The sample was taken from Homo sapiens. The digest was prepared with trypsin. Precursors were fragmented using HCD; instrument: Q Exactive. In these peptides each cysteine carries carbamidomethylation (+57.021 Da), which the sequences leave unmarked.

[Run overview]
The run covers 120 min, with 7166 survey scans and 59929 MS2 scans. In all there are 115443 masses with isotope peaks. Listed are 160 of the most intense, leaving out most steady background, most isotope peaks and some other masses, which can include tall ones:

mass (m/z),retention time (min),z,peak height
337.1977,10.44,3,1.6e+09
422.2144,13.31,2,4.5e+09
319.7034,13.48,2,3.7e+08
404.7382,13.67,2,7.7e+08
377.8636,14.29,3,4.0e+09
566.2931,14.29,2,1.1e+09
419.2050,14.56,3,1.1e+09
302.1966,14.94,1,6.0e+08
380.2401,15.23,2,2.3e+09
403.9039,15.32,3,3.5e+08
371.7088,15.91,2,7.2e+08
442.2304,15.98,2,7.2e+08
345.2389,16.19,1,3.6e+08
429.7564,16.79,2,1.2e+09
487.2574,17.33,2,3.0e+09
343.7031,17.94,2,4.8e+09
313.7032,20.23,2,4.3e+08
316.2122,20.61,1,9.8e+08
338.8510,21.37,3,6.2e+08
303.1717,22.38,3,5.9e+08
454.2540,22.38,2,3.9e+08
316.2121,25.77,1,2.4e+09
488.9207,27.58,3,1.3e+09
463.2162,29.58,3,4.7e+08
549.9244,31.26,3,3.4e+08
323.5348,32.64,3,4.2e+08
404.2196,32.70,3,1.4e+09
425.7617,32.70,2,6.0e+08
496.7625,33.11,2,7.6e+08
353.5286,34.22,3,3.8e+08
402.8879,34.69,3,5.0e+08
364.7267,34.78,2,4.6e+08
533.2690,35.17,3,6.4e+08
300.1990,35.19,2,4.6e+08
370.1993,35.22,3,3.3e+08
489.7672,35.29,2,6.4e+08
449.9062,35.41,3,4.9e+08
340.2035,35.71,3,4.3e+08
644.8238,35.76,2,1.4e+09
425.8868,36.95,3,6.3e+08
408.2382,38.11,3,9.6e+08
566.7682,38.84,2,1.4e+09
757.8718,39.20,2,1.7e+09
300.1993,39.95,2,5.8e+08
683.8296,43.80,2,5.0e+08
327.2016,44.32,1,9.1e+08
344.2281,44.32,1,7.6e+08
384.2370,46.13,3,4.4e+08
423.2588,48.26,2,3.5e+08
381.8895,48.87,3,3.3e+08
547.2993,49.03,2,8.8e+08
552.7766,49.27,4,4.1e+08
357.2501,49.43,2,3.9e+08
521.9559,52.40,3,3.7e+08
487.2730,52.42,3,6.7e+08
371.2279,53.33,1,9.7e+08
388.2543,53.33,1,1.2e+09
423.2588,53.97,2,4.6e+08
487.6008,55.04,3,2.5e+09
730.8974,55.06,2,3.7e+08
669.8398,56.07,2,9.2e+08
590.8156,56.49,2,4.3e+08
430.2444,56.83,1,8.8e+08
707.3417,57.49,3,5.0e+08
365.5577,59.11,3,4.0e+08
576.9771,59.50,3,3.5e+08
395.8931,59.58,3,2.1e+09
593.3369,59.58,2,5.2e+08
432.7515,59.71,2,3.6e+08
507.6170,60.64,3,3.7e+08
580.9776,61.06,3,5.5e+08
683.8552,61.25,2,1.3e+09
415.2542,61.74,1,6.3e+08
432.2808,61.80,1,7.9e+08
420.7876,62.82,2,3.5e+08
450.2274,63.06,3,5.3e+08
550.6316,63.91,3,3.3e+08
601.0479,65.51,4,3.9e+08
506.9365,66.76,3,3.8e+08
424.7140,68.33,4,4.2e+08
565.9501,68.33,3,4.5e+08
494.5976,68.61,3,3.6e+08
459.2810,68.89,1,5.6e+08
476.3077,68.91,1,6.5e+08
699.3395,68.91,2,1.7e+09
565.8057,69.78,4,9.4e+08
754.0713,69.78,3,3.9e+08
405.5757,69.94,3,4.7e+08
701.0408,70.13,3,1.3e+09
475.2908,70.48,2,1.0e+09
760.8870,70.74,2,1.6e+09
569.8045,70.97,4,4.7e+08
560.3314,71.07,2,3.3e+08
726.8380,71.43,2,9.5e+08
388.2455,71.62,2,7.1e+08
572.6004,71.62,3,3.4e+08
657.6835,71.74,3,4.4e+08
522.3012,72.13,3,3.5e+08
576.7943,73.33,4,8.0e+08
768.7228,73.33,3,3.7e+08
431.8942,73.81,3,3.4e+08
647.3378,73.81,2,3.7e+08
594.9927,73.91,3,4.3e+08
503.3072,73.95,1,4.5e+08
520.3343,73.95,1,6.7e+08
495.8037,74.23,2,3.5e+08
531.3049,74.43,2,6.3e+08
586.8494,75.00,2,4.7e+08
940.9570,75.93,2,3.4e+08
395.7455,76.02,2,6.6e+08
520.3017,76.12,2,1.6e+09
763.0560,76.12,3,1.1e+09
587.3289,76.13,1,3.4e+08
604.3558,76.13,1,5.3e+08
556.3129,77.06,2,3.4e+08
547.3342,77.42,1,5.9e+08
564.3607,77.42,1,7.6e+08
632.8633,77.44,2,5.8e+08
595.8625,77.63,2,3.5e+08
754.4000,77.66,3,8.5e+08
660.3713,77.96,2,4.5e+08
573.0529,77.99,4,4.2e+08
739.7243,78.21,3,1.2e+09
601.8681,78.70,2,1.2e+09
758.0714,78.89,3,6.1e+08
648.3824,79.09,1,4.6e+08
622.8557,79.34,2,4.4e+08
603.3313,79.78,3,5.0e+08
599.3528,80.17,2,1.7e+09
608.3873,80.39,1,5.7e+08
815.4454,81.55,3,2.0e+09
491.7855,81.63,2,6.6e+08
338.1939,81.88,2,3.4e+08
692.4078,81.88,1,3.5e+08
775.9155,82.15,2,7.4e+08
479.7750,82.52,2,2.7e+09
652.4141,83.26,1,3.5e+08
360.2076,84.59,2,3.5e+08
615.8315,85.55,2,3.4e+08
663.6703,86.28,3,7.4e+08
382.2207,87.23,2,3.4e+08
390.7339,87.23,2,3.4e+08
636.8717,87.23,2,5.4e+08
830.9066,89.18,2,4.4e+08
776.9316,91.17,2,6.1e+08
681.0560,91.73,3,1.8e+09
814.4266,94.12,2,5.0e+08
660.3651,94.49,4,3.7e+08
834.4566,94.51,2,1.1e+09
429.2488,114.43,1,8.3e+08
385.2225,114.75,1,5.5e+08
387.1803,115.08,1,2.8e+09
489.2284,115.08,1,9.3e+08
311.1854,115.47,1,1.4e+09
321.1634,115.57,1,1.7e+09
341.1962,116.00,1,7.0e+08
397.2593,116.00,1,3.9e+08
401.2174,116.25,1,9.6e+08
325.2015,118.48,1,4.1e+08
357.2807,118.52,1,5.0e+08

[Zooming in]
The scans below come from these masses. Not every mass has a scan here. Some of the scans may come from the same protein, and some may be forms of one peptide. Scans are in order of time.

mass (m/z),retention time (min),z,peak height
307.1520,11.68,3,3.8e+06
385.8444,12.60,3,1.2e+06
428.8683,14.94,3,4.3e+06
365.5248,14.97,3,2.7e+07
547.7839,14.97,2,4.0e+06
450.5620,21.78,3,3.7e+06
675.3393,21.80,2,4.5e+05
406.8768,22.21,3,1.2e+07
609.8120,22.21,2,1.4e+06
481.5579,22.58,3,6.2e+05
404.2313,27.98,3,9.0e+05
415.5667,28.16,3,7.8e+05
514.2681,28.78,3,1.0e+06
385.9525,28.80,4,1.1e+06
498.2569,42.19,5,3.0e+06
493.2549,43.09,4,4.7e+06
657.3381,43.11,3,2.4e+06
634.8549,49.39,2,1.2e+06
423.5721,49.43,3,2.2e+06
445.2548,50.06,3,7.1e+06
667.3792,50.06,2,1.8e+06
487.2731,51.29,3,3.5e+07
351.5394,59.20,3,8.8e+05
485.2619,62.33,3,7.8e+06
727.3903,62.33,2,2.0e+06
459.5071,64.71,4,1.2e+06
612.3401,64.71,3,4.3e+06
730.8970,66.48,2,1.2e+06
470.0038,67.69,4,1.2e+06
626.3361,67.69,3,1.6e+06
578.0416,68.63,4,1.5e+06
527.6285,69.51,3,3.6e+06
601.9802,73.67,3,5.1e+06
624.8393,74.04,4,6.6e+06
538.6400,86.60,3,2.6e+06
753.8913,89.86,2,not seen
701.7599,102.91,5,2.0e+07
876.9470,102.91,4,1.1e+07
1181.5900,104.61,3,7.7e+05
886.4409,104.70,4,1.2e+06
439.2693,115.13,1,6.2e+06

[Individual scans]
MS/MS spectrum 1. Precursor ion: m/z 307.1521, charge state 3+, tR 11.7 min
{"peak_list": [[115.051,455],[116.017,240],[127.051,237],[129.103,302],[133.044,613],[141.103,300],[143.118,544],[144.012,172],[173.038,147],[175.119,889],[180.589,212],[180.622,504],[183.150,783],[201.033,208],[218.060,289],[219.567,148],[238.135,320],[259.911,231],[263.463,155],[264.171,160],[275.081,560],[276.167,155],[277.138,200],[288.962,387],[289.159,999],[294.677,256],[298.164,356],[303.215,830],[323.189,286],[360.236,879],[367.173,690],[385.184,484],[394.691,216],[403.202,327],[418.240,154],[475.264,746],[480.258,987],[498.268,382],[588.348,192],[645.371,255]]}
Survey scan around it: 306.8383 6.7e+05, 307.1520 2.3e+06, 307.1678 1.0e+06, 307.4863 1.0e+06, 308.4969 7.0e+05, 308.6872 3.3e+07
Top hit: CGGIDK[GG]R
Confidence: 0.90
Source protein: Elongation factor 1-alpha 1 (EEF1A1, P68104) (or a close relative)
Peak identities: y1 = 175.12 | a1 = 133.04 | b3 = 275.08 | b2 = 218.06 | y4++ = 323.19 | y4 = 645.37

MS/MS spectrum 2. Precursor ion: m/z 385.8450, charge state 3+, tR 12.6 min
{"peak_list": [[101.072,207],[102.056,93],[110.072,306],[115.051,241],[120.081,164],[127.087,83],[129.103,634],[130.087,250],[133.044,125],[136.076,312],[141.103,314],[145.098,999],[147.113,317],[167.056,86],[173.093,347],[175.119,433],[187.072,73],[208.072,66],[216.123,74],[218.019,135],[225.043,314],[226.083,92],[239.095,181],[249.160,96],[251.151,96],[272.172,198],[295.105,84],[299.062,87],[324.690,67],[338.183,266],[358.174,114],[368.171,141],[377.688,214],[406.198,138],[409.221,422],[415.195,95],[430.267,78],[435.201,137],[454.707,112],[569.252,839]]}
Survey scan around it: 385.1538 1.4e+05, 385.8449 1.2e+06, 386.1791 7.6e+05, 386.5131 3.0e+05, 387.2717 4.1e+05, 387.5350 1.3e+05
Top hit: TADGK[GG]CAYR
Confidence: 0.99
Source protein: DNA mismatch repair protein Mlh1 (MLH1, P40692)
Peak identities: a2 = 145.10 | y4 = 569.25 | y1 = 175.12 | y3 = 409.22 | b2 = 173.09 | Imm-Y = 136.08 | y2 = 338.18 | y5++ = 406.20 | Imm-C(cam) = 133.04 | internal DGK[GG] = 415.20 | internal AD = 187.07

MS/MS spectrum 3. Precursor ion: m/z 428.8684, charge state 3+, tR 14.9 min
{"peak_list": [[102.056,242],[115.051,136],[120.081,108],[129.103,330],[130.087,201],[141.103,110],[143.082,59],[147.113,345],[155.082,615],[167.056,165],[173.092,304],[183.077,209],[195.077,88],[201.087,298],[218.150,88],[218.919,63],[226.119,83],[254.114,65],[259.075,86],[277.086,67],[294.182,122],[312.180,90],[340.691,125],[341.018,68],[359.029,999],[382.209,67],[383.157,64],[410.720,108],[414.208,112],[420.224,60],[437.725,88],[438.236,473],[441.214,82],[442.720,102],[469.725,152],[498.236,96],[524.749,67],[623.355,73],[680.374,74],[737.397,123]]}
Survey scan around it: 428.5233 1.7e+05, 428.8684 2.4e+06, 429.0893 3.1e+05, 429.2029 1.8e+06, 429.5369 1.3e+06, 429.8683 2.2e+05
Top hit: EAAEM[Oxidation]GK[GG]GSFK
Confidence: 0.99
Source protein: Elongation factor 1-alpha 1 (EEF1A1, P68104) (or a close relative)
Peak identities: y4 = 438.24 | y1 = 147.11 | y1-H2O = 129.10 | a2 = 173.09 | b2 = 201.09 | a1 = 102.06 | b2-H2O = 183.08 | y1-NH3 = 130.09 | y5++ = 340.69 | y6 = 737.40 | y2 = 294.18 | Imm-F = 120.08 | y7-CH4SO++ = 410.72 | y7++ = 442.72 | y8-H2O++ = 498.24 | internal EM[Oxidation]-H2O = 259.08 | y5 = 680.37 | internal EM[Oxidation] = 277.09 | b3-H2O = 254.11 | b4-H2O = 383.16 | y4-H2O = 420.22 | internal AA = 143.08

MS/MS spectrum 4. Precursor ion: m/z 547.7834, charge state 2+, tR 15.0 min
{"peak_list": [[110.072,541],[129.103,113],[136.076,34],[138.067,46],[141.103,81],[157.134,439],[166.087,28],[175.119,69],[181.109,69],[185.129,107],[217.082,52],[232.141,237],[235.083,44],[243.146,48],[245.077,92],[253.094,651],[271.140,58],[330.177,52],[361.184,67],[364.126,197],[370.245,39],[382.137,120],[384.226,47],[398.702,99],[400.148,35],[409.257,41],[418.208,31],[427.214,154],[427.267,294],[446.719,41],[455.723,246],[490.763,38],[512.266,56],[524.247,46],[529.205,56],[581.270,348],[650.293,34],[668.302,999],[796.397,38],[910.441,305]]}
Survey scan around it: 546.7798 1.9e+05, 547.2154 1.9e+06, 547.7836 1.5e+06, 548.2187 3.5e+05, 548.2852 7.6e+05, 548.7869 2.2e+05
Top hit: ALK[GG]SGYEGR
Confidence: 0.99
Source protein: Prolyl 3-hydroxylase 2 (P3H2, Q8IVL5)
Peak identities: y6 = 668.30 | a2 = 157.13 | y5 = 581.27 | y7 = 910.44 | b3 = 427.27 | y7++ = 455.72 | y2 = 232.14 | b2 = 185.13 | y1 = 175.12 | y3 = 361.18 | y8++ = 512.27 | internal K[GG]S = 330.18 | y4 = 524.25 | b3-H2O = 409.26 | y7-H2O++ = 446.72 | Imm-Y = 136.08 | y6-H2O = 650.29

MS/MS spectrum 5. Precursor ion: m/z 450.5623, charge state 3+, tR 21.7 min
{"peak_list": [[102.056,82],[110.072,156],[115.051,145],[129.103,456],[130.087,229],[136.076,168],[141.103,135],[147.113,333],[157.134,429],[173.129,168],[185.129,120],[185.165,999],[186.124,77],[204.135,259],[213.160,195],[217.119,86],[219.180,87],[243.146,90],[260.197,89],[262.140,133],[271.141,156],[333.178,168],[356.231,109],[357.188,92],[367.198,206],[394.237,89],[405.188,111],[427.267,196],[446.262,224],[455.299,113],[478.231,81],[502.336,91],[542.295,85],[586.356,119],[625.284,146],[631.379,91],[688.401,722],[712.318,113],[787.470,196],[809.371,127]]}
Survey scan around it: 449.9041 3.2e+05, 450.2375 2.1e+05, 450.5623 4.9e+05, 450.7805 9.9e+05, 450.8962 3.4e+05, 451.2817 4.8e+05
Top hit: ALK[GG]NPSEEYGK
Confidence: 0.99
Source protein: DNA mismatch repair protein Mlh1 (MLH1, P40692)
Peak identities: y1-H2O = 129.10 | a2 = 157.13 | y1 = 147.11 | y2 = 204.14 | y1-NH3 = 130.09 | y3 = 367.20 | b3 = 427.27 | Imm-Y = 136.08 | y5 = 625.28 | y7 = 809.37 | b2 = 185.13 | y6 = 712.32 | y7++ = 405.19 | Imm-E = 102.06 | y4-H2O = 478.23 | y2-H2O = 186.12

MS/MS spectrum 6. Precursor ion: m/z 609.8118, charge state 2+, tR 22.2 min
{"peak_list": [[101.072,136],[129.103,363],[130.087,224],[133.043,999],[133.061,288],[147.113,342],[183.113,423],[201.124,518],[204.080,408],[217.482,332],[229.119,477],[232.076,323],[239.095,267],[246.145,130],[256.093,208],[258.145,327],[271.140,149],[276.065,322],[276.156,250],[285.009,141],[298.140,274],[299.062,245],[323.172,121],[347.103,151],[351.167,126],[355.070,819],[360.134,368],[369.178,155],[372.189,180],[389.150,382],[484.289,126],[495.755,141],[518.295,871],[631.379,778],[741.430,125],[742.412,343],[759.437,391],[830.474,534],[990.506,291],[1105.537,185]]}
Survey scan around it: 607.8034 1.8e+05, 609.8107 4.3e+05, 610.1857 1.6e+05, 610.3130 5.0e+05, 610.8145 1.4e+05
Top hit: LDCAQLK[GG]EK
Confidence: 0.99
Source protein: 2',3'-cyclic-nucleotide 3'-phosphodiesterase (CNP, P09543)
Peak identities: Imm-C(cam) = 133.04 | y3 = 518.30 | y4 = 631.38 | y6 = 830.47 | a2 = 201.12 | b2 = 229.12 | internal CA-CO = 204.08 | y5 = 759.44 | b3 = 389.15 | internal CAQ = 360.13 | y1-H2O = 129.10 | y5-NH3 = 742.41 | y1 = 147.11 | y2-H2O = 258.15 | internal CA = 232.08 | internal DC = 276.07 | y7 = 990.51 | y2 = 276.16 | y1-NH3 = 130.09 | y8 = 1105.54 | internal K[GG]E = 372.19 | internal DCA = 347.10 | y7++ = 495.76 | Imm-Q = 101.07 | internal QLK[GG] = 484.29 | y5-H2O = 741.43

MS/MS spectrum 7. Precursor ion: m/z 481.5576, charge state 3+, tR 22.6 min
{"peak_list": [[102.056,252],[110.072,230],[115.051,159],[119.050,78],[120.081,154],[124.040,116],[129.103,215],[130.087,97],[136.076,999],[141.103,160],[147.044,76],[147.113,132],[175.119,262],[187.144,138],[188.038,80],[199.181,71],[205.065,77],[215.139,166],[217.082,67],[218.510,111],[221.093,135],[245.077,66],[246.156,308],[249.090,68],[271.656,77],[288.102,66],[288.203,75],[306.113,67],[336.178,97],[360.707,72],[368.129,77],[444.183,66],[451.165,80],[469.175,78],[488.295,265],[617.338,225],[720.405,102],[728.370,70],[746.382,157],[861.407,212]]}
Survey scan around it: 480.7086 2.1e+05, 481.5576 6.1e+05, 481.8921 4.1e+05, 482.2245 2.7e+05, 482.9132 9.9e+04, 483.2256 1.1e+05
Top hit: YGM[Oxidation]TLDEEK[GG]AR
Confidence: 0.99
Source protein: Teneurin-3 (TENM3, Q9P273)
Peak identities: Imm-Y = 136.08 | y2 = 246.16 | y3 = 488.30 | y1 = 175.12 | Imm-E = 102.06 | y4 = 617.34 | y6 = 861.41 | internal TL = 215.14 | y5 = 746.38 | internal TL-CO = 187.14 | b2 = 221.09 | b4-H2O = 451.17 | b4 = 469.18 | internal GM[Oxidation] = 205.07 | b3 = 368.13 | y5-H2O = 728.37 | internal M[Oxidation]T = 249.09 | internal GM[Oxidation]T = 306.11 | internal DE-CO = 217.08 | internal DE = 245.08 | internal GM[Oxidation]T-H2O = 288.10

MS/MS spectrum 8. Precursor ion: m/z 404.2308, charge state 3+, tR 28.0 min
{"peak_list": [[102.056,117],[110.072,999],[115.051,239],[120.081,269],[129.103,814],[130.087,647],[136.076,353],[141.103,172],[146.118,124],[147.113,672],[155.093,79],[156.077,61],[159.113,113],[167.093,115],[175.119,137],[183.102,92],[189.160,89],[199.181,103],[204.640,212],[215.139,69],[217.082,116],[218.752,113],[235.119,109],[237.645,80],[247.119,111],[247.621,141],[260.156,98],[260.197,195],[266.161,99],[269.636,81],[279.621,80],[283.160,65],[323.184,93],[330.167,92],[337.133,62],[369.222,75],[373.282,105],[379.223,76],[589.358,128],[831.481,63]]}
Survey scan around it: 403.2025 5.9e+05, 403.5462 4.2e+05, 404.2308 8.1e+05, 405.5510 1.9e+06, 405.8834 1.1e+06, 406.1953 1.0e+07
Top hit: HK[GG]LESELIK
Confidence: 0.99
Source protein: Prolyl 3-hydroxylase 2 (P3H2, Q8IVL5)
Peak identities: Imm-H = 110.07 | y1-H2O = 129.10 | y1 = 147.11 | y1-NH3 = 130.09 | y2 = 260.20 | y5 = 589.36 | Imm-E = 102.06 | y3 = 373.28 | internal LES = 330.17 | y7 = 831.48

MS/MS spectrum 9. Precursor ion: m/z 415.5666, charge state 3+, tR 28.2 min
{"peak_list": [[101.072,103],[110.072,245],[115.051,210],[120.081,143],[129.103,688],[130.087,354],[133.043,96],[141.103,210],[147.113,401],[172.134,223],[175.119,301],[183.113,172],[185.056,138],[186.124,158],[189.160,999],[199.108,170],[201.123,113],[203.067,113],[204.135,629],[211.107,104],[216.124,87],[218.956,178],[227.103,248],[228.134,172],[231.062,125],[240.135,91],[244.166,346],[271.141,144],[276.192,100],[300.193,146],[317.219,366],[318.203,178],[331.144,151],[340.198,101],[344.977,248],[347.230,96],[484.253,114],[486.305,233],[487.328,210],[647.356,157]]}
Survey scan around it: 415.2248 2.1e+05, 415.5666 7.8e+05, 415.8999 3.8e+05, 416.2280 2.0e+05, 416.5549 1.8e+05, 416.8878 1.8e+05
Top hit: LNQK[GG]CGLLGK
Confidence: 0.90
Source protein: Cilia- and flagella-associated protein 184 (CFAP184, Q2M329)
Peak identities: y1-H2O = 129.10 | y2 = 204.14 | y1 = 147.11 | y3 = 317.22 | y1-NH3 = 130.09 | y5++ = 244.17 | y5 = 487.33 | b2 = 228.13 | y2-H2O = 186.12 | y6 = 647.36 | internal CGL = 331.14 | y3-NH3 = 300.19 | b2-NH3 = 211.11 | Imm-Q = 101.07 | Imm-C(cam) = 133.04

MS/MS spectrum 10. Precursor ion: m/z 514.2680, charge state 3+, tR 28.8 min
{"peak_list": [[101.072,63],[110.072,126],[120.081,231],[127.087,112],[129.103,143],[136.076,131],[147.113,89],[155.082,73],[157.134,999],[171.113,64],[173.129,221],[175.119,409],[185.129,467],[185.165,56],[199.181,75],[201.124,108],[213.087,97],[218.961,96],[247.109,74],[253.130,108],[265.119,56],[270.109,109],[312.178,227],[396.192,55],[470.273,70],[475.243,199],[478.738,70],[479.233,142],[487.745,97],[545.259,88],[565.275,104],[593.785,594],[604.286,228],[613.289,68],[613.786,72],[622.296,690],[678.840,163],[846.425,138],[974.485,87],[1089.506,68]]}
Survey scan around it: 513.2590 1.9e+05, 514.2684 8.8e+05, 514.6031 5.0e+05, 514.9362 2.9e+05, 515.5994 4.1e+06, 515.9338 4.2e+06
Top hit: ALIGPDQK[GG]EYHR
Confidence: 0.99
Source protein: Dedicator of cytokinesis protein 6 (DOCK6, Q96HP0)
Peak identities: a2 = 157.13 | y9++ = 622.30 | y8++ = 593.79 | b2 = 185.13 | y1 = 175.12 | y4 = 604.29 | y2 = 312.18 | y3 = 475.24 | y10++ = 678.84 | y6-NH3++ = 479.23 | y5 = 846.43 | Imm-Y = 136.08 | Imm-H = 110.07 | internal GP-CO = 127.09 | internal GPD = 270.11 | y6++ = 487.75 | internal PD = 213.09 | y7++ = 545.26 | y6 = 974.49 | internal GP = 155.08 | y9-NH3++ = 613.79 | y6-H2O++ = 478.74 | y7 = 1089.51 | y9-H2O++ = 613.29 | internal IG = 171.11 | Imm-Q = 101.07

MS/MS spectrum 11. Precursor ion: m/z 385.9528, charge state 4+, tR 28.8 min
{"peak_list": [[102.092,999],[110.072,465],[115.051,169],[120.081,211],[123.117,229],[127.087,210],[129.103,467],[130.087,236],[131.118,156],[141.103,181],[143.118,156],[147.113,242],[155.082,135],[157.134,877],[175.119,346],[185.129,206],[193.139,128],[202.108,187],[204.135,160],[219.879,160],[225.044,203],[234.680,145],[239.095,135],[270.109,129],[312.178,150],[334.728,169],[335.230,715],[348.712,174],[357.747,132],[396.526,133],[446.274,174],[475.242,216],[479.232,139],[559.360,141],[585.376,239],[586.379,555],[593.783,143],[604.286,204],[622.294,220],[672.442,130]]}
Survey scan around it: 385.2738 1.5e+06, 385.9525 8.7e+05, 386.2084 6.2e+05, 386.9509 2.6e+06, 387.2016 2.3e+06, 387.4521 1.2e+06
The same neutral mass as scan 10, at another charge and at about the same time. Recurring here: scan 10's b2, y1, y2, y3, y4, y8++ and y9++.
Top hit: ALIGPDQK[GG]EYHR
Confidence: 0.99
Source protein: Dedicator of cytokinesis protein 6 (DOCK6, Q96HP0)
Peak identities: a2 = 157.13 | Imm-H = 110.07 | y1 = 175.12 | y9++ = 622.29 | y3 = 475.24 | b2 = 185.13 | y4 = 604.29 | y2 = 312.18 | y8++ = 593.78 | y6-NH3++ = 479.23 | internal GPD = 270.11

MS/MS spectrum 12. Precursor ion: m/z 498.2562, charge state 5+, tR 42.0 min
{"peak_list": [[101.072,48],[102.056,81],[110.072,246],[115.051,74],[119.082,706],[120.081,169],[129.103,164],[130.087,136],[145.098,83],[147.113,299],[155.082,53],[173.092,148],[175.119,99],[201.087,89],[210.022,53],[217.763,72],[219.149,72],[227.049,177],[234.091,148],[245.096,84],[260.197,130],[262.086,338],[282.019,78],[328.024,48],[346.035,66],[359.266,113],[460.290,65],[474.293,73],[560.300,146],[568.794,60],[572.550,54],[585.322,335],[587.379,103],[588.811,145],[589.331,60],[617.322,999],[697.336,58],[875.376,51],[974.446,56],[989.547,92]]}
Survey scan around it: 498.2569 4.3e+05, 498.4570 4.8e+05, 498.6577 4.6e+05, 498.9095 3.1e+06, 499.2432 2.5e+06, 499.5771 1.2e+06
Top hit: AEPPK[GG]THVTHHPLSDHEATLR
Confidence: 0.60
Source protein: HLA class I histocompatibility antigen, C alpha chain (HLA-C, P10321), if the peptide is right
Peak identities: Imm-H = 110.07 | a2 = 173.09 | y1 = 175.12 | b2 = 201.09 | Imm-E = 102.06 | y4 = 460.29 | y5 = 589.33

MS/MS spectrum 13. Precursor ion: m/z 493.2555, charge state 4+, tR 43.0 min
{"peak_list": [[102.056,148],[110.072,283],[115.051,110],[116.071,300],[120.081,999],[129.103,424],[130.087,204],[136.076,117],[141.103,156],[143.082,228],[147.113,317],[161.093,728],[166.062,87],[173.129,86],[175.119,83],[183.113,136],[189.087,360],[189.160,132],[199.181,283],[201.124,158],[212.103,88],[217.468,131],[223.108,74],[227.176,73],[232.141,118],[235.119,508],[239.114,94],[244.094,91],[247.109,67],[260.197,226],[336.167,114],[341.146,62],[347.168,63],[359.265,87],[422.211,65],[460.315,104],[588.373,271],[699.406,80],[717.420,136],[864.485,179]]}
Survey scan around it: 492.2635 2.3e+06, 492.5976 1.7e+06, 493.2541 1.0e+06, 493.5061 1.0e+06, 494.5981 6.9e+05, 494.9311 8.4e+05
Top hit: TSPHTPNEK[GG]FEGATVLK
Confidence: 0.99
Source protein: Prolyl 3-hydroxylase 2 (P3H2, Q8IVL5)
Peak identities: Imm-F = 120.08 | a2 = 161.09 | internal PH = 235.12 | y1-H2O = 129.10 | b2 = 189.09 | y1 = 147.11 | Imm-H = 110.07 | y6 = 588.37 | y2 = 260.20 | y1-NH3 = 130.09 | y8 = 864.49 | internal TV = 201.12 | Imm-E = 102.06 | internal TV-H2O = 183.11 | y7 = 717.42 | internal PHT = 336.17 | y4 = 460.32 | internal HT = 239.11 | internal NE = 244.09 | b4++ = 212.10 | y3 = 359.27 | internal TV-CO = 173.13 | y7-H2O = 699.41 | internal PNE = 341.15

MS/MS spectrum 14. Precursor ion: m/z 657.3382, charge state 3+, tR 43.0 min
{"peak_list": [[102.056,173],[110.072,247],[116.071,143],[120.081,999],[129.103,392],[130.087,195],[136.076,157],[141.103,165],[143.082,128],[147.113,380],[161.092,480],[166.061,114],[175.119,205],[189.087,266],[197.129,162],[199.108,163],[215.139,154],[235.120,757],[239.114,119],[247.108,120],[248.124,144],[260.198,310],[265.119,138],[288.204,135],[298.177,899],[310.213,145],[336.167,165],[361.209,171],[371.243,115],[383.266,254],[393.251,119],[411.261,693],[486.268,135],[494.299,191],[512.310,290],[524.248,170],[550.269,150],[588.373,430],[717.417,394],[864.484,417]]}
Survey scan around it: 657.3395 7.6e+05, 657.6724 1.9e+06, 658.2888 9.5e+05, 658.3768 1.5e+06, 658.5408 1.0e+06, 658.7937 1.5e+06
The same neutral mass as scan 13, in a different charge state and at about the same time. Shared peaks include that scan's b2, y1, y2, y6, y7 and y8.
Top hit: TSPHTPNEK[GG]FEGATVLK
Confidence: 0.90
Source protein: Prolyl 3-hydroxylase 2 (P3H2, Q8IVL5)
Peak identities: Imm-F = 120.08 | a2 = 161.09 | y6 = 588.37 | y8 = 864.48 | y7 = 717.42 | y1-H2O = 129.10 | y1 = 147.11 | y2 = 260.20 | b2 = 189.09 | Imm-H = 110.07 | y1-NH3 = 130.09 | Imm-E = 102.06 | b5 = 524.25 | internal PHT = 336.17

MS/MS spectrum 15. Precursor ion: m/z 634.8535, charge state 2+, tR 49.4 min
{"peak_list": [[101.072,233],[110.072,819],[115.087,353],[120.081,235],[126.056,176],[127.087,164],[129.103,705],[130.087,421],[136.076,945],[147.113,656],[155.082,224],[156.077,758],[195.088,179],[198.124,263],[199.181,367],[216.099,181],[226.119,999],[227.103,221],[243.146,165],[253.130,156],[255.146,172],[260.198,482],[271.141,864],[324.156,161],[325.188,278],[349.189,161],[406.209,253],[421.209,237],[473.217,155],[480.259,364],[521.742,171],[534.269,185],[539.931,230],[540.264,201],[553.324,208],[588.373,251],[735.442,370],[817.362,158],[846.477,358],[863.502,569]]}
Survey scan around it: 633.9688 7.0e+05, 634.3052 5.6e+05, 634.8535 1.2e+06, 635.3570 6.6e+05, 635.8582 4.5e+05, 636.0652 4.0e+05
Top hit: YK[GG]QFSQILK
Confidence: 0.99
Source protein: 1,4-alpha-glucan-branching enzyme (GBE1, Q04446)
Peak identities: Imm-Y = 136.08 | y1-H2O = 129.10 | y1 = 147.11 | y7 = 863.50 | y2 = 260.20 | y1-NH3 = 130.09 | y6 = 735.44 | y7-NH3 = 846.48 | b2 = 406.21 | y5 = 588.37 | Imm-F = 120.08 | Imm-Q = 101.07 | y8++ = 553.32 | b3 = 534.27

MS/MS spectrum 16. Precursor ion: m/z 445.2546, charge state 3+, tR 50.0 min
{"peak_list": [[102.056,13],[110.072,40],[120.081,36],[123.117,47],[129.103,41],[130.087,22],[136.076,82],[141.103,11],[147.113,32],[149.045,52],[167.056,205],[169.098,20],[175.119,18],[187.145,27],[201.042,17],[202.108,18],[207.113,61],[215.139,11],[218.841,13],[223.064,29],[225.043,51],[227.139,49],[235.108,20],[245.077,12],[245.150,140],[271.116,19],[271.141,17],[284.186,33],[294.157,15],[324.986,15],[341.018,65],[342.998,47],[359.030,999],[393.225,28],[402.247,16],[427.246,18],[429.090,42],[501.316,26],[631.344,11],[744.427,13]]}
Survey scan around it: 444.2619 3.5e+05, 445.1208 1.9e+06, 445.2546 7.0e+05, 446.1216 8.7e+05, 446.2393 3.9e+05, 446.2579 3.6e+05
Top hit: AYIK[GG]LNQLEK
Confidence: 0.90
Source protein: Prolyl 3-hydroxylase 2 (P3H2, Q8IVL5)
Peak identities: Imm-Y = 136.08 | a2 = 207.11 | y1-H2O = 129.10 | y1 = 147.11 | y1-NH3 = 130.09 | b2 = 235.11 | Imm-E = 102.06 | y6 = 744.43 | y5 = 631.34

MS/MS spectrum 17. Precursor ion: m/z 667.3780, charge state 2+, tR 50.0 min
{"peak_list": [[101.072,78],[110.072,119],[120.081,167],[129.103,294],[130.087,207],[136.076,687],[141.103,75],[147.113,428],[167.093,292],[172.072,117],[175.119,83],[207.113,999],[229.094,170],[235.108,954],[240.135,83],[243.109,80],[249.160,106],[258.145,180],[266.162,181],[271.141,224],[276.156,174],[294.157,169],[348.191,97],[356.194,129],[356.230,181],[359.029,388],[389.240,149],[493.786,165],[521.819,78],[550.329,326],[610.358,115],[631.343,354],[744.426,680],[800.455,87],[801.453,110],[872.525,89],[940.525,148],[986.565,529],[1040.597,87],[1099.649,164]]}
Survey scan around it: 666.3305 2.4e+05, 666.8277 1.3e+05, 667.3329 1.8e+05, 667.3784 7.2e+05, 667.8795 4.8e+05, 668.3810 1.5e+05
Same neutral mass as scan 16, in a different charge state and at about the same time. Recurring here: that scan's b2, y1, y5 and y6.
Top hit: AYIK[GG]LNQLEK
Confidence: 0.99
Source protein: Prolyl 3-hydroxylase 2 (P3H2, Q8IVL5)
Peak identities: a2 = 207.11 | b2 = 235.11 | Imm-Y = 136.08 | y6 = 744.43 | y7 = 986.57 | y1 = 147.11 | y5 = 631.34 | y8++ = 550.33 | y1-H2O = 129.10 | y1-NH3 = 130.09 | internal IK[GG] = 356.23 | y2-H2O = 258.15 | y2 = 276.16 | y7++ = 493.79 | y8 = 1099.65 | y3 = 389.24 | internal LNQ = 356.19 | b3 = 348.19 | b8-H2O = 1040.60 | internal NQ = 243.11 | Imm-Q = 101.07

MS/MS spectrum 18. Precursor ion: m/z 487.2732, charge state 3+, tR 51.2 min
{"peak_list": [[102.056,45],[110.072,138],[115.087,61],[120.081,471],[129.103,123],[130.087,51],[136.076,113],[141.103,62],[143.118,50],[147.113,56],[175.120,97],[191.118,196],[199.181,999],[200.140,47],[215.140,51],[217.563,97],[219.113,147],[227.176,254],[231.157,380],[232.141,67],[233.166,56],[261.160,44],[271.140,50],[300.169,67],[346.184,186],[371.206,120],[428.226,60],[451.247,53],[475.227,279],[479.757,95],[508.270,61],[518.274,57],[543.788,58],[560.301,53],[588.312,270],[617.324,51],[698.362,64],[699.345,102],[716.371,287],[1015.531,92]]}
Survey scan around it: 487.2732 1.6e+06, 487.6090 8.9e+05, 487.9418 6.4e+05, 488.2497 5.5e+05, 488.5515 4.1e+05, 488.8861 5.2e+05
Top hit: LLSHHANIEALNK
Confidence: 0.75
Peak identities: a2 = 199.18 | b2 = 227.18 | Imm-H = 110.07 | y1-H2O = 129.10 | b9 = 1015.53 | b9++ = 508.27 | y8-NH3++ = 428.23 | b10++ = 543.79 | y1 = 147.11 | y11++ = 617.32 | y1-NH3 = 130.09 | Imm-E = 102.06 | y2 = 261.16

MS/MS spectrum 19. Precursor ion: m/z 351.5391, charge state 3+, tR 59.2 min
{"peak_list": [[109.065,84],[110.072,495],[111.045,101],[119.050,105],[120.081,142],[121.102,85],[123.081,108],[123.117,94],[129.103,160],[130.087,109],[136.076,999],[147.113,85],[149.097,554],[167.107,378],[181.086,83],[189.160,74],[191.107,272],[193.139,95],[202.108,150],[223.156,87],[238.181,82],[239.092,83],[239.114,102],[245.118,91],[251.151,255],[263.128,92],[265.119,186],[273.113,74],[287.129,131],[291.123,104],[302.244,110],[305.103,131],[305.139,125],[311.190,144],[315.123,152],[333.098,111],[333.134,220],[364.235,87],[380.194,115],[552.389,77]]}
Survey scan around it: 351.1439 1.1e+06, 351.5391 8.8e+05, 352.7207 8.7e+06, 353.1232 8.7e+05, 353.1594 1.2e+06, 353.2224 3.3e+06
Top hit: unknown

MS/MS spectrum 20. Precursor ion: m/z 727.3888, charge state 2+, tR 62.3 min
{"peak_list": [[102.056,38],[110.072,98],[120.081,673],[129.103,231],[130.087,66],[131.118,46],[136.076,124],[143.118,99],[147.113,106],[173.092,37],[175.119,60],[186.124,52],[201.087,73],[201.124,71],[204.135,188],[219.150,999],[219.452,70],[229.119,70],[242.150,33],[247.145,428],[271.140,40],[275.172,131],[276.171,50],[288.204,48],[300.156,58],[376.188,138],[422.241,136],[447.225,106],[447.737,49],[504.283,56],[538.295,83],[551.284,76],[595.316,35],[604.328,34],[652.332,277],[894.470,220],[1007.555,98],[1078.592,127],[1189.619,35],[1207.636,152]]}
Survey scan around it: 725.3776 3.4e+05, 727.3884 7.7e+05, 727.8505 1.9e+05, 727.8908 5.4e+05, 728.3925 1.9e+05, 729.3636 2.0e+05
Top hit: FVEALK[GG]TEFAGK
Confidence: 0.99
Source protein: Phosphomannomutase 1 (PMM1, Q92871)
Peak identities: a2 = 219.15 | Imm-F = 120.08 | b2 = 247.15 | y6 = 652.33 | y1-H2O = 129.10 | y7 = 894.47 | y2 = 204.14 | y10 = 1207.64 | b3 = 376.19 | y4 = 422.24 | y3 = 275.17 | y9 = 1078.59 | y1 = 147.11 | b4 = 447.23 | y8 = 1007.56 | y5 = 551.28 | internal EA = 201.09 | internal VE-CO = 201.12 | internal VE = 229.12 | y1-NH3 = 130.09 | internal VEA = 300.16 | y8++ = 504.28 | y2-H2O = 186.12 | y7++ = 447.74 | Imm-E = 102.06 | internal EA-CO = 173.09 | y10-H2O++ = 595.32 | y10-H2O = 1189.62

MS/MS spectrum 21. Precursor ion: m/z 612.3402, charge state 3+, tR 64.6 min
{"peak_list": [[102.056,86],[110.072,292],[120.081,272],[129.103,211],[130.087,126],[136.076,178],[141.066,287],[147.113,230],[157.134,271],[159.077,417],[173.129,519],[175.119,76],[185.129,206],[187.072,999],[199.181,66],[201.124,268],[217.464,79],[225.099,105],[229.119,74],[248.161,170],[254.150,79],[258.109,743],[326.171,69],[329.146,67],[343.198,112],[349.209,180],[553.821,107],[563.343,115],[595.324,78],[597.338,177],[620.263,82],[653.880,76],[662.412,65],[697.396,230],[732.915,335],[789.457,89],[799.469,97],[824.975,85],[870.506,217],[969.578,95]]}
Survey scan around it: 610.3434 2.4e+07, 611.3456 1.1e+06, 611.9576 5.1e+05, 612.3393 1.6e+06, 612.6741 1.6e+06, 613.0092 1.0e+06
Top hit: GEALASISHVAHVTITTK
Confidence: 0.99
Source protein: DNA mismatch repair protein Mlh1 (MLH1, P40692)
Peak identities: b2 = 187.07 | b3 = 258.11 | internal SI-CO = 173.13 | a2 = 159.08 | y14++ = 732.92 | Imm-H = 110.07 | internal AL-CO = 157.13 | internal SI = 201.12 | y13++ = 697.40 | y1 = 147.11 | y8 = 870.51 | y1-H2O = 129.10 | internal AL = 185.13 | y3 = 349.21 | y11++ = 597.34 | y2 = 248.16 | y1-NH3 = 130.09 | y5 = 563.34 | internal ALAS = 343.20 | y10++ = 553.82 | internal SH = 225.10 | y7 = 799.47 | y9 = 969.58 | y15++ = 789.46 | Imm-E = 102.06 | y16++ = 824.98 | y12++ = 653.88 | y6 = 662.41

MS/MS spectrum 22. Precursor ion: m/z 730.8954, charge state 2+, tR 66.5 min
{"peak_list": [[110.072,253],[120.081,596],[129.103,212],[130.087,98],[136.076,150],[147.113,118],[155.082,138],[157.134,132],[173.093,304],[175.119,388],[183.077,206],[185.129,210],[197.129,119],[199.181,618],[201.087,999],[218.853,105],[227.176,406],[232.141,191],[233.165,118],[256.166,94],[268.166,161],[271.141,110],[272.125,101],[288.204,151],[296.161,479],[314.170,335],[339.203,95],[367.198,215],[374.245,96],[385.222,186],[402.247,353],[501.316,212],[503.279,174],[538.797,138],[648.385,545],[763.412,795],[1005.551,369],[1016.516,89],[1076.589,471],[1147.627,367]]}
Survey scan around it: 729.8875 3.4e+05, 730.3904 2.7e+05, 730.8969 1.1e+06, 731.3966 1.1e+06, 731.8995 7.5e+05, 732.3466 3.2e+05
Top hit: EALAAK[GG]DFVNLR
Confidence: 0.99
Source protein: Leucine-rich repeat-containing G-protein coupled receptor 4 (LGR4, Q9BXB1)
Peak identities: b2 = 201.09 | y6 = 763.41 | Imm-F = 120.08 | y5 = 648.39 | b3-H2O = 296.16 | y8 = 1076.59 | y1 = 175.12 | y7 = 1005.55 | y9 = 1147.63 | y3 = 402.25 | b3 = 314.17 | a2 = 173.09 | b4-H2O = 367.20 | y4 = 501.32 | internal AL = 185.13 | b2-H2O = 183.08 | y3-NH3 = 385.22 | y7++ = 503.28 | y2 = 288.20 | y8++ = 538.80 | internal AL-CO = 157.13 | internal ALA = 256.17

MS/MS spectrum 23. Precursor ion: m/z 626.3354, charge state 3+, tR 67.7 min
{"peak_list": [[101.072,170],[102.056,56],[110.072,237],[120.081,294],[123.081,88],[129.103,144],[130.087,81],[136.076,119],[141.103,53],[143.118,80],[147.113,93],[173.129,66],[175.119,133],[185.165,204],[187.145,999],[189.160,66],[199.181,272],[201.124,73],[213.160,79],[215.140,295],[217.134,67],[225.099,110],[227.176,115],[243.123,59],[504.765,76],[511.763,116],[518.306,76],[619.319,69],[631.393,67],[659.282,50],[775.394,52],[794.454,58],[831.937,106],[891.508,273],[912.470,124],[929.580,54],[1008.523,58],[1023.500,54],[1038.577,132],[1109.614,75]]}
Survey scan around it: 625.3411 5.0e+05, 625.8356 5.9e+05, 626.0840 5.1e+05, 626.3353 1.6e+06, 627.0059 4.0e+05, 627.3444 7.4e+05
Top hit: TLLSTDHAFPYIK[GG]TR
Confidence: 0.99
Source protein: Dedicator of cytokinesis protein 6 (DOCK6, Q96HP0)
Peak identities: a2 = 187.15 | b2 = 215.14 | Imm-F = 120.08 | y6 = 891.51 | internal LL-CO = 199.18 | Imm-H = 110.07 | y1 = 175.12 | y7 = 1038.58 | Imm-Y = 136.08 | internal LL = 227.18 | y13++ = 831.94 | y3 = 518.31 | y8 = 1109.61 | internal LS = 201.12 | y4 = 631.39 | internal LS-CO = 173.13 | y5 = 794.45 | y12++ = 775.39

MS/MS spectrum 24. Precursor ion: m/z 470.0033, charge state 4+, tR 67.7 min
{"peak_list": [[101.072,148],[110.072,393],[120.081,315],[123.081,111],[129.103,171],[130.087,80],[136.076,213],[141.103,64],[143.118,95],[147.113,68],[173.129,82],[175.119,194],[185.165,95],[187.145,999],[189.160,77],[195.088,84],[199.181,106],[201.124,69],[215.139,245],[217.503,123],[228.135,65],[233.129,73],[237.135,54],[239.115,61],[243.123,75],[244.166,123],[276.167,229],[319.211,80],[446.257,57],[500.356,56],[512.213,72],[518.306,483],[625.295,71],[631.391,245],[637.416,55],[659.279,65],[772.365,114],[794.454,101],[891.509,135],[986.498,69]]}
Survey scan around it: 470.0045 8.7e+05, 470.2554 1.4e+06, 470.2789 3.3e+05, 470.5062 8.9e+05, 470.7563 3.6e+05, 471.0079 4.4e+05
The same neutral mass as scan 23, in a different charge state and at about the same time. Recurring here: scan 23's b2, y1, y3, y4, y5 and y6.
Top hit: TLLSTDHAFPYIK[GG]TR
Confidence: 0.99
Source protein: Dedicator of cytokinesis protein 6 (DOCK6, Q96HP0)
Peak identities: a2 = 187.15 | y3 = 518.31 | Imm-H = 110.07 | Imm-F = 120.08 | y4 = 631.39 | b2 = 215.14 | y2 = 276.17 | Imm-Y = 136.08 | y1 = 175.12 | y6 = 891.51 | y5 = 794.45 | internal LS-CO = 173.13 | internal LS = 201.12 | b9 = 986.50 | y6++ = 446.26

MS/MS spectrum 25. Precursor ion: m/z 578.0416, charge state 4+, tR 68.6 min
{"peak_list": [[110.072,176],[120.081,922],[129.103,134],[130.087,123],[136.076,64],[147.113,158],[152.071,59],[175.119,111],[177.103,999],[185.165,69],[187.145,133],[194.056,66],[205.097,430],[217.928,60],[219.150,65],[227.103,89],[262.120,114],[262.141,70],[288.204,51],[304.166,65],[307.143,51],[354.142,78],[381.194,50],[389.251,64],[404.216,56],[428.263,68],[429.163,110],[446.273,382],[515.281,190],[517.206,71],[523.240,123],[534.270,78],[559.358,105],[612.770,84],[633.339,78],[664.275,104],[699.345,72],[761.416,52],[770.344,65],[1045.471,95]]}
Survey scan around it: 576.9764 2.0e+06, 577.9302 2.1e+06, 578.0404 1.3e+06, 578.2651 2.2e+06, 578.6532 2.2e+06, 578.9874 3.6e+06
Top hit: DTHYFIK[GG]TTTPESDLGTLR
Confidence: 0.99
Source protein: Teneurin-3 (TENM3, Q9P273)
Peak identities: Imm-F = 120.08 | y4 = 446.27 | Imm-H = 110.07 | y1 = 175.12 | internal PESD = 429.16 | y5 = 559.36 | b5 = 664.28 | b3 = 354.14 | b4 = 517.21 | y4-H2O = 428.26 | y3 = 389.25 | Imm-Y = 136.08 | y7 = 761.42 | y2 = 288.20

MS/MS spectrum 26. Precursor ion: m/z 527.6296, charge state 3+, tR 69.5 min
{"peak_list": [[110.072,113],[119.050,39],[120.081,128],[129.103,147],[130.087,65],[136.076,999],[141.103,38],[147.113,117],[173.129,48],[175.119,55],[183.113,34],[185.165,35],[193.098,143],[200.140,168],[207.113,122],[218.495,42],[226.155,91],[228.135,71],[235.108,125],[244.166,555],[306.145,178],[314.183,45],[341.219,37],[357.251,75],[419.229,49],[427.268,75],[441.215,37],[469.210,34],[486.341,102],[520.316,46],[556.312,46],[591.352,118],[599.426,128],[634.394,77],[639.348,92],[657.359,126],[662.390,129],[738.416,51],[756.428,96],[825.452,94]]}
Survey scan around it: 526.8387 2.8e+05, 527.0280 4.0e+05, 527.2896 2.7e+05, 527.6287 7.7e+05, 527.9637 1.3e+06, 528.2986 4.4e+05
Top hit: K[GG]AIETVYAAYLPK
Confidence: 0.99
Source protein: DNA mismatch repair protein Mlh1 (MLH1, P40692)
Peak identities: Imm-Y = 136.08 | y2 = 244.17 | internal YAA = 306.15 | y1-H2O = 129.10 | y6 = 662.39 | b5 = 657.36 | internal YA = 235.11 | internal YA-CO = 207.11 | y5 = 591.35 | y1 = 147.11 | b6 = 756.43 | y7 = 825.45 | b5-H2O = 639.35 | y2-H2O = 226.16 | y3 = 357.25 | b3 = 427.27 | y1-NH3 = 130.09 | b6-H2O = 738.42 | internal AAYL = 419.23 | y4 = 520.32 | b4 = 556.31 | b2 = 314.18 | internal YAAY = 469.21

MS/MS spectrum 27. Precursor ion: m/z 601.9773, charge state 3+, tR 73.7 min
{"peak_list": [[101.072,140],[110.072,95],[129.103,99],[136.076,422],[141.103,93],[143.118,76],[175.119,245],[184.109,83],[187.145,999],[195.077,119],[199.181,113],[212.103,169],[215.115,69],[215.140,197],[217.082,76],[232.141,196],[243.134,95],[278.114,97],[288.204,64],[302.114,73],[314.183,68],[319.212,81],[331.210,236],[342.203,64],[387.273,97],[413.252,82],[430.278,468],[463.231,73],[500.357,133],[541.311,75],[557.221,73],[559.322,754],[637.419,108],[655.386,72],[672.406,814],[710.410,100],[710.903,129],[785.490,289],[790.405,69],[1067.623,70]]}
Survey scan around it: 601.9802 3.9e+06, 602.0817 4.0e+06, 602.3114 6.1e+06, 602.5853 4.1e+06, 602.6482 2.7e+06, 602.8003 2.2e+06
Top hit: NPSEEYGK[GG]ILEVVGR
Confidence: 0.90
Source protein: DNA mismatch repair protein Mlh1 (MLH1, P40692)
Peak identities: y6 = 672.41 | y5 = 559.32 | y4 = 430.28 | Imm-Y = 136.08 | y7 = 785.49 | y1 = 175.12 | y3 = 331.21 | internal LE-CO = 215.14 | y2 = 232.14 | b2 = 212.10 | b2-NH3 = 195.08 | internal LE = 243.13 | a2 = 184.11 | y4-NH3 = 413.25 | internal SE = 217.08 | y5-H2O = 541.31 | internal YGK[GG] = 463.23 | b5 = 557.22 | y6-NH3 = 655.39 | y9-NH3 = 1067.62 | y2-NH3 = 215.12 | y3-NH3 = 314.18 | internal LEV = 342.20

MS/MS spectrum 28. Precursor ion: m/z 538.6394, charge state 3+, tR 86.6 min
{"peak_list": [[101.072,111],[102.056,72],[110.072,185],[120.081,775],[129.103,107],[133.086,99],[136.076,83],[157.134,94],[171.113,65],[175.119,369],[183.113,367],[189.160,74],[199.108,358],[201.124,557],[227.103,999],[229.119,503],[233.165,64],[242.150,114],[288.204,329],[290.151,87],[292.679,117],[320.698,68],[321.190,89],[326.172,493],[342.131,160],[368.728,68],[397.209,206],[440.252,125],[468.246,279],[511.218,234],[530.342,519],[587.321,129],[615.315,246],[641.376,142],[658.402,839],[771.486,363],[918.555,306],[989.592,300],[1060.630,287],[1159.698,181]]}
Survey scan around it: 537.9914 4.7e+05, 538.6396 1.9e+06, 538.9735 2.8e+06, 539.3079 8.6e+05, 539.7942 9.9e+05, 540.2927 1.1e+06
Top hit: IDPEVAAFLQK[GG]LR
Confidence: 0.99
Source protein: Phosphomannomutase 1 (PMM1, Q92871)
Peak identities: internal PE = 227.10 | y4 = 658.40 | Imm-F = 120.08 | a2 = 201.12 | y3 = 530.34 | b2 = 229.12 | b3 = 326.17 | y1 = 175.12 | y5 = 771.49 | internal PE-CO = 199.11 | y2 = 288.20 | y6 = 918.56 | y7 = 989.59 | y8 = 1060.63 | internal PEVAA = 468.25 | internal PEVAAF = 615.32 | internal PEVA = 397.21 | y9 = 1159.70 | internal DPE = 342.13 | y4-NH3 = 641.38 | internal LQ = 242.15 | Imm-Q = 101.07 | y4-NH3++ = 321.19 | internal AAF = 290.15 | Imm-E = 102.06 | internal VA = 171.11

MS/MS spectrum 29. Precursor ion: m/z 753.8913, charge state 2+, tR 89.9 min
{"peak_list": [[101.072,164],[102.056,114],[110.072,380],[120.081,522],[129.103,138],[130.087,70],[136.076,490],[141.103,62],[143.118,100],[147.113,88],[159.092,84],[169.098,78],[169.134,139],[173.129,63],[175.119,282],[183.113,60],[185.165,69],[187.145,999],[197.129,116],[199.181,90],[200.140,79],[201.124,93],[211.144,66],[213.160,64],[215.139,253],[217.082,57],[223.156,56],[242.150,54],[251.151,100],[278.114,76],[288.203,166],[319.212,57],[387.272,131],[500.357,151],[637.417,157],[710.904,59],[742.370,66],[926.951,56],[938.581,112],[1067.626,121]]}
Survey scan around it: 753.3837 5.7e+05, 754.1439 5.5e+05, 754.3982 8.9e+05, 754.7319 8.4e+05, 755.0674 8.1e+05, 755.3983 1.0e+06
Top hit: not identified

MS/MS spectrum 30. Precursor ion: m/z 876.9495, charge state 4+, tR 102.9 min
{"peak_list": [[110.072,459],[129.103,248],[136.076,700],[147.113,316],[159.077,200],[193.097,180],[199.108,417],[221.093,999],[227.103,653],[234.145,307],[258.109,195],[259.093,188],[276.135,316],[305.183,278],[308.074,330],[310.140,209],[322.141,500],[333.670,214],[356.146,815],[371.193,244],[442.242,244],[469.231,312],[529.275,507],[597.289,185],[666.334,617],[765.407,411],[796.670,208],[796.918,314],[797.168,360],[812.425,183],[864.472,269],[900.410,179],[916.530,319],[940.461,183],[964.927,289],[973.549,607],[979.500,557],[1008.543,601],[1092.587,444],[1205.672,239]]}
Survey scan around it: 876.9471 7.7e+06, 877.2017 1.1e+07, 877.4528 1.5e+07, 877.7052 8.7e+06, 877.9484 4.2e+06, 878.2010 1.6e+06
Top hit: YGTPEELQELVDTAHSM[Oxidation]GIIVLLDVVHSHASK
Confidence: 0.90
Source protein: 1,4-alpha-glucan-branching enzyme (GBE1, Q04446)
Peak identities: b2 = 221.09 | internal PEE = 356.15 | Imm-Y = 136.08 | internal PE = 227.10 | y6 = 666.33 | y9 = 979.50 | y5 = 529.28 | b3 = 322.14 | Imm-H = 110.07 | y10 = 1092.59 | internal TP = 199.11 | y7 = 765.41 | y29++++ 2nd isotope = 797.17 | y1 = 147.11 | y29++++ isotope = 796.92 | internal PEEL = 469.23 | y2 = 234.15 | y3 = 305.18 | y8 = 864.47 | y1-H2O = 129.10 | internal ELQ = 371.19 | y4 = 442.24 | y11 = 1205.67 | y6++ = 333.67 | y29++++ = 796.67 | internal GT = 159.08 | internal QE = 258.11 | internal EE = 259.09 | internal PEELQ = 597.29 | a2 = 193.10 | b8-H2O = 900.41

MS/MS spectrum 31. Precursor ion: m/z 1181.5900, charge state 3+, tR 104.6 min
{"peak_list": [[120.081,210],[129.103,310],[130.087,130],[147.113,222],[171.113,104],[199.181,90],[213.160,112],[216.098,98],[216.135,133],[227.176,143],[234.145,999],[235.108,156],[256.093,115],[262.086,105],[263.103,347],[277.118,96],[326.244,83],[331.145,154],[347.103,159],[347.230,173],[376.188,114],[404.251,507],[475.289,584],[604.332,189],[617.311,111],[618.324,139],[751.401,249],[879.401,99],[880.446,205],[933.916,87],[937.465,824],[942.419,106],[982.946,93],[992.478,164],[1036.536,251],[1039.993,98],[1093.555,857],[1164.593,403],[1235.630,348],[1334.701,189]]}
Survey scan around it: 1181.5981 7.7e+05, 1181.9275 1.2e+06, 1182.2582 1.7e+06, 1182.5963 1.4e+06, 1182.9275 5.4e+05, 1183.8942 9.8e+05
Top hit: DFIK[GG]NM[Oxidation]ITGTSQADCAVLIVAAGVGEFEAGISK
Confidence: 0.99
Source protein: Elongation factor 1-alpha 1 (EEF1A1, P68104) (or a close relative)
Peak identities: y2 = 234.15 | y9 = 937.47 | y5 = 475.29 | y4 = 404.25 | y12 = 1164.59 | y13 = 1235.63 | b2 = 263.10 | y1-H2O = 129.10 | y10 = 1036.54 | y7 = 751.40 | y1 = 147.11 | Imm-F = 120.08 | y8 = 880.45 | y6 = 604.33 | y14 = 1334.70 | y3 = 347.23 | internal ADC = 347.10 | a2 = 235.11 | internal CAV = 331.15 | internal LI = 227.18 | b4 = 618.32 | y2-H2O = 216.14 | y1-NH3 = 130.09 | b3 = 376.19 | internal VL = 213.16 | internal IK[GG]NM[Oxidation] = 617.31 | b16++ = 942.42 | internal NM[Oxidation] = 262.09 | internal AV = 171.11 | b6 = 879.40 | internal SQ = 216.10 | internal EF = 277.12 | b17-H2O++ = 982.95 | internal LI-CO = 199.18 | internal VLI = 326.24

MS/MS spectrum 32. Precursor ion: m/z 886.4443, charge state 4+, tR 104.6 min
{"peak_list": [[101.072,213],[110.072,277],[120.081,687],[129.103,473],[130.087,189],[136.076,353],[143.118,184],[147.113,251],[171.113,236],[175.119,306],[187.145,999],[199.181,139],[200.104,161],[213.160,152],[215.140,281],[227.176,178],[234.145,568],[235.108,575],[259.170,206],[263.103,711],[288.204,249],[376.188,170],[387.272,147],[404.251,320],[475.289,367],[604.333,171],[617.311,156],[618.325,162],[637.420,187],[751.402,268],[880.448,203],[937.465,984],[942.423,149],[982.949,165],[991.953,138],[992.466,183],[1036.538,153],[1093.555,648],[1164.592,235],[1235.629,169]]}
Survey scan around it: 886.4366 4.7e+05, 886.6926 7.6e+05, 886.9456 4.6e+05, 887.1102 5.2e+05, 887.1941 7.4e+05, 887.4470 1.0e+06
The same neutral mass as scan 31, at another charge and at about the same time. Shared peaks include scan 31's y5, y6, y7, y8, y9, y10, y12 and y13.
Top hit: DFIK[GG]NM[Oxidation]ITGTSQADCAVLIVAAGVGEFEAGISK
Confidence: 0.99
Source protein: Elongation factor 1-alpha 1 (EEF1A1, P68104) (or a close relative)
Peak identities: internal IT-CO = 187.15 | y9 = 937.47 | b2 = 263.10 | Imm-F = 120.08 | a2 = 235.11 | y2 = 234.15 | y1-H2O = 129.10 | y5 = 475.29 | y4 = 404.25 | internal IT = 215.14 | y7 = 751.40 | y1 = 147.11 | internal AV = 171.11 | y12 = 1164.59 | Imm-Q = 101.07 | y8 = 880.45 | y1-NH3 = 130.09 | internal AV-CO = 143.12 | internal LI = 227.18 | y6 = 604.33 | b3 = 376.19 | y13 = 1235.63 | b17-H2O++ = 982.95 | b4 = 618.33 | internal QA = 200.10 | internal IK[GG]NM[Oxidation] = 617.31 | y10 = 1036.54 | internal VL = 213.16 | b16++ = 942.42 | internal LI-CO = 199.18 | b17++ = 991.95

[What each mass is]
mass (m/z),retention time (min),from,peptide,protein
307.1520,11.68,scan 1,CGGIDK[GG]R,EEF1A1 (or a close relative)
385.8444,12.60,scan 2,TADGK[GG]CAYR,MLH1
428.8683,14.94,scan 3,EAAEM[Oxidation]GK[GG]GSFK,EEF1A1 (or a close relative)
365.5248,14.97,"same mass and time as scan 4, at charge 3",ALK[GG]SGYEGR,P3H2
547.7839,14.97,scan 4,ALK[GG]SGYEGR,P3H2
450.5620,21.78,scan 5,ALK[GG]NPSEEYGK,MLH1
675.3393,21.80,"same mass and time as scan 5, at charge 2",ALK[GG]NPSEEYGK,MLH1
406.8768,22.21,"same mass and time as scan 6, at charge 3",LDCAQLK[GG]EK,CNP
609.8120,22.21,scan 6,LDCAQLK[GG]EK,CNP
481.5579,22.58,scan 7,YGM[Oxidation]TLDEEK[GG]AR,TENM3
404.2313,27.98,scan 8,HK[GG]LESELIK,P3H2
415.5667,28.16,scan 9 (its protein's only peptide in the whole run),LNQK[GG]CGLLGK,CFAP184 (rests on one peptide)
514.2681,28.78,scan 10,ALIGPDQK[GG]EYHR,DOCK6
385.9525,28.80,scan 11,ALIGPDQK[GG]EYHR,DOCK6
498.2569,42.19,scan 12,AEPPK[GG]THVTHHPLSDHEATLR (uncertain),"HLA-C, if the peptide is right"
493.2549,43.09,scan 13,TSPHTPNEK[GG]FEGATVLK,P3H2
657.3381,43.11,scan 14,TSPHTPNEK[GG]FEGATVLK,P3H2
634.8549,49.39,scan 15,YK[GG]QFSQILK,GBE1
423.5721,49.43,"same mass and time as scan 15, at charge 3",YK[GG]QFSQILK,GBE1
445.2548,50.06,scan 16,AYIK[GG]LNQLEK,P3H2
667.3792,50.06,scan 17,AYIK[GG]LNQLEK,P3H2
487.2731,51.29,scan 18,LLSHHANIEALNK (uncertain),-
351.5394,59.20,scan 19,unknown,-
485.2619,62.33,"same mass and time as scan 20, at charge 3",FVEALK[GG]TEFAGK,PMM1
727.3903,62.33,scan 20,FVEALK[GG]TEFAGK,PMM1
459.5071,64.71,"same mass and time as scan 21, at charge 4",GEALASISHVAHVTITTK,MLH1
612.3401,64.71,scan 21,GEALASISHVAHVTITTK,MLH1
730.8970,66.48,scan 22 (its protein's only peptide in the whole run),EALAAK[GG]DFVNLR,LGR4 (rests on one peptide)
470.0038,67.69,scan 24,TLLSTDHAFPYIK[GG]TR,DOCK6
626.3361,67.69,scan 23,TLLSTDHAFPYIK[GG]TR,DOCK6
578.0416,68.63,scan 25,DTHYFIK[GG]TTTPESDLGTLR,TENM3
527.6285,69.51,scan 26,K[GG]AIETVYAAYLPK,MLH1
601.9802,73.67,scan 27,NPSEEYGK[GG]ILEVVGR,MLH1
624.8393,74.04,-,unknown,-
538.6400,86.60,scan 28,IDPEVAAFLQK[GG]LR,PMM1
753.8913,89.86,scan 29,unknown,-
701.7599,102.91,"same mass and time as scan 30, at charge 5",YGTPEELQELVDTAHSM[Oxidation]GIIVLLDVVHSHASK,GBE1
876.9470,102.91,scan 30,YGTPEELQELVDTAHSM[Oxidation]GIIVLLDVVHSHASK,GBE1
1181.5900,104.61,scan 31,DFIK[GG]NM[Oxidation]ITGTSQADCAVLIVAAGVGEFEAGISK,EEF1A1 (or a close relative)
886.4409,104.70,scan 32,DFIK[GG]NM[Oxidation]ITGTSQADCAVLIVAAGVGEFEAGISK,EEF1A1 (or a close relative)
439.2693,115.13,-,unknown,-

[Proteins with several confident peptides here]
- Scans 1, 3, 31 and 32: 3 peptides of Elongation factor 1-alpha 1 (EEF1A1, P68104). These scans cover residues 31-37, 45-55 and 97-129 of its 462 residues. Each could also come from a close relative.
- Scans 2, 5, 21, 26 and 27: 5 peptides of DNA mismatch repair protein Mlh1 (MLH1, P40692). These scans cover residues 101-127, 165-182 and 274-286 of its 756 residues.
- Scans 4, 8, 13, 14, 16 and 17: 4 peptides of Prolyl 3-hydroxylase 2 (P3H2, Q8IVL5). These scans cover residues 157-166, 375-383 and 497-522 of its 708 residues.
- Scans 7 and 25: 2 peptides of Teneurin-3 (TENM3, Q9P273). These scans cover residues 2545-2563 and 2609-2619 of its 2699 residues.
- Scans 10, 11, 23 and 24: 2 peptides of Dedicator of cytokinesis protein 6 (DOCK6, Q96HP0). These scans cover residues 1874-1888 and 1990-2001 of its 2047 residues.
- Scans 15 and 30: 2 peptides of 1,4-alpha-glucan-branching enzyme (GBE1, Q04446). These scans cover residues 49-57 and 263-294 of its 702 residues.
- Scans 20 and 28: 2 peptides of Phosphomannomutase 1 (PMM1, Q92871). These scans cover residues 31-43 and 166-177 of its 262 residues.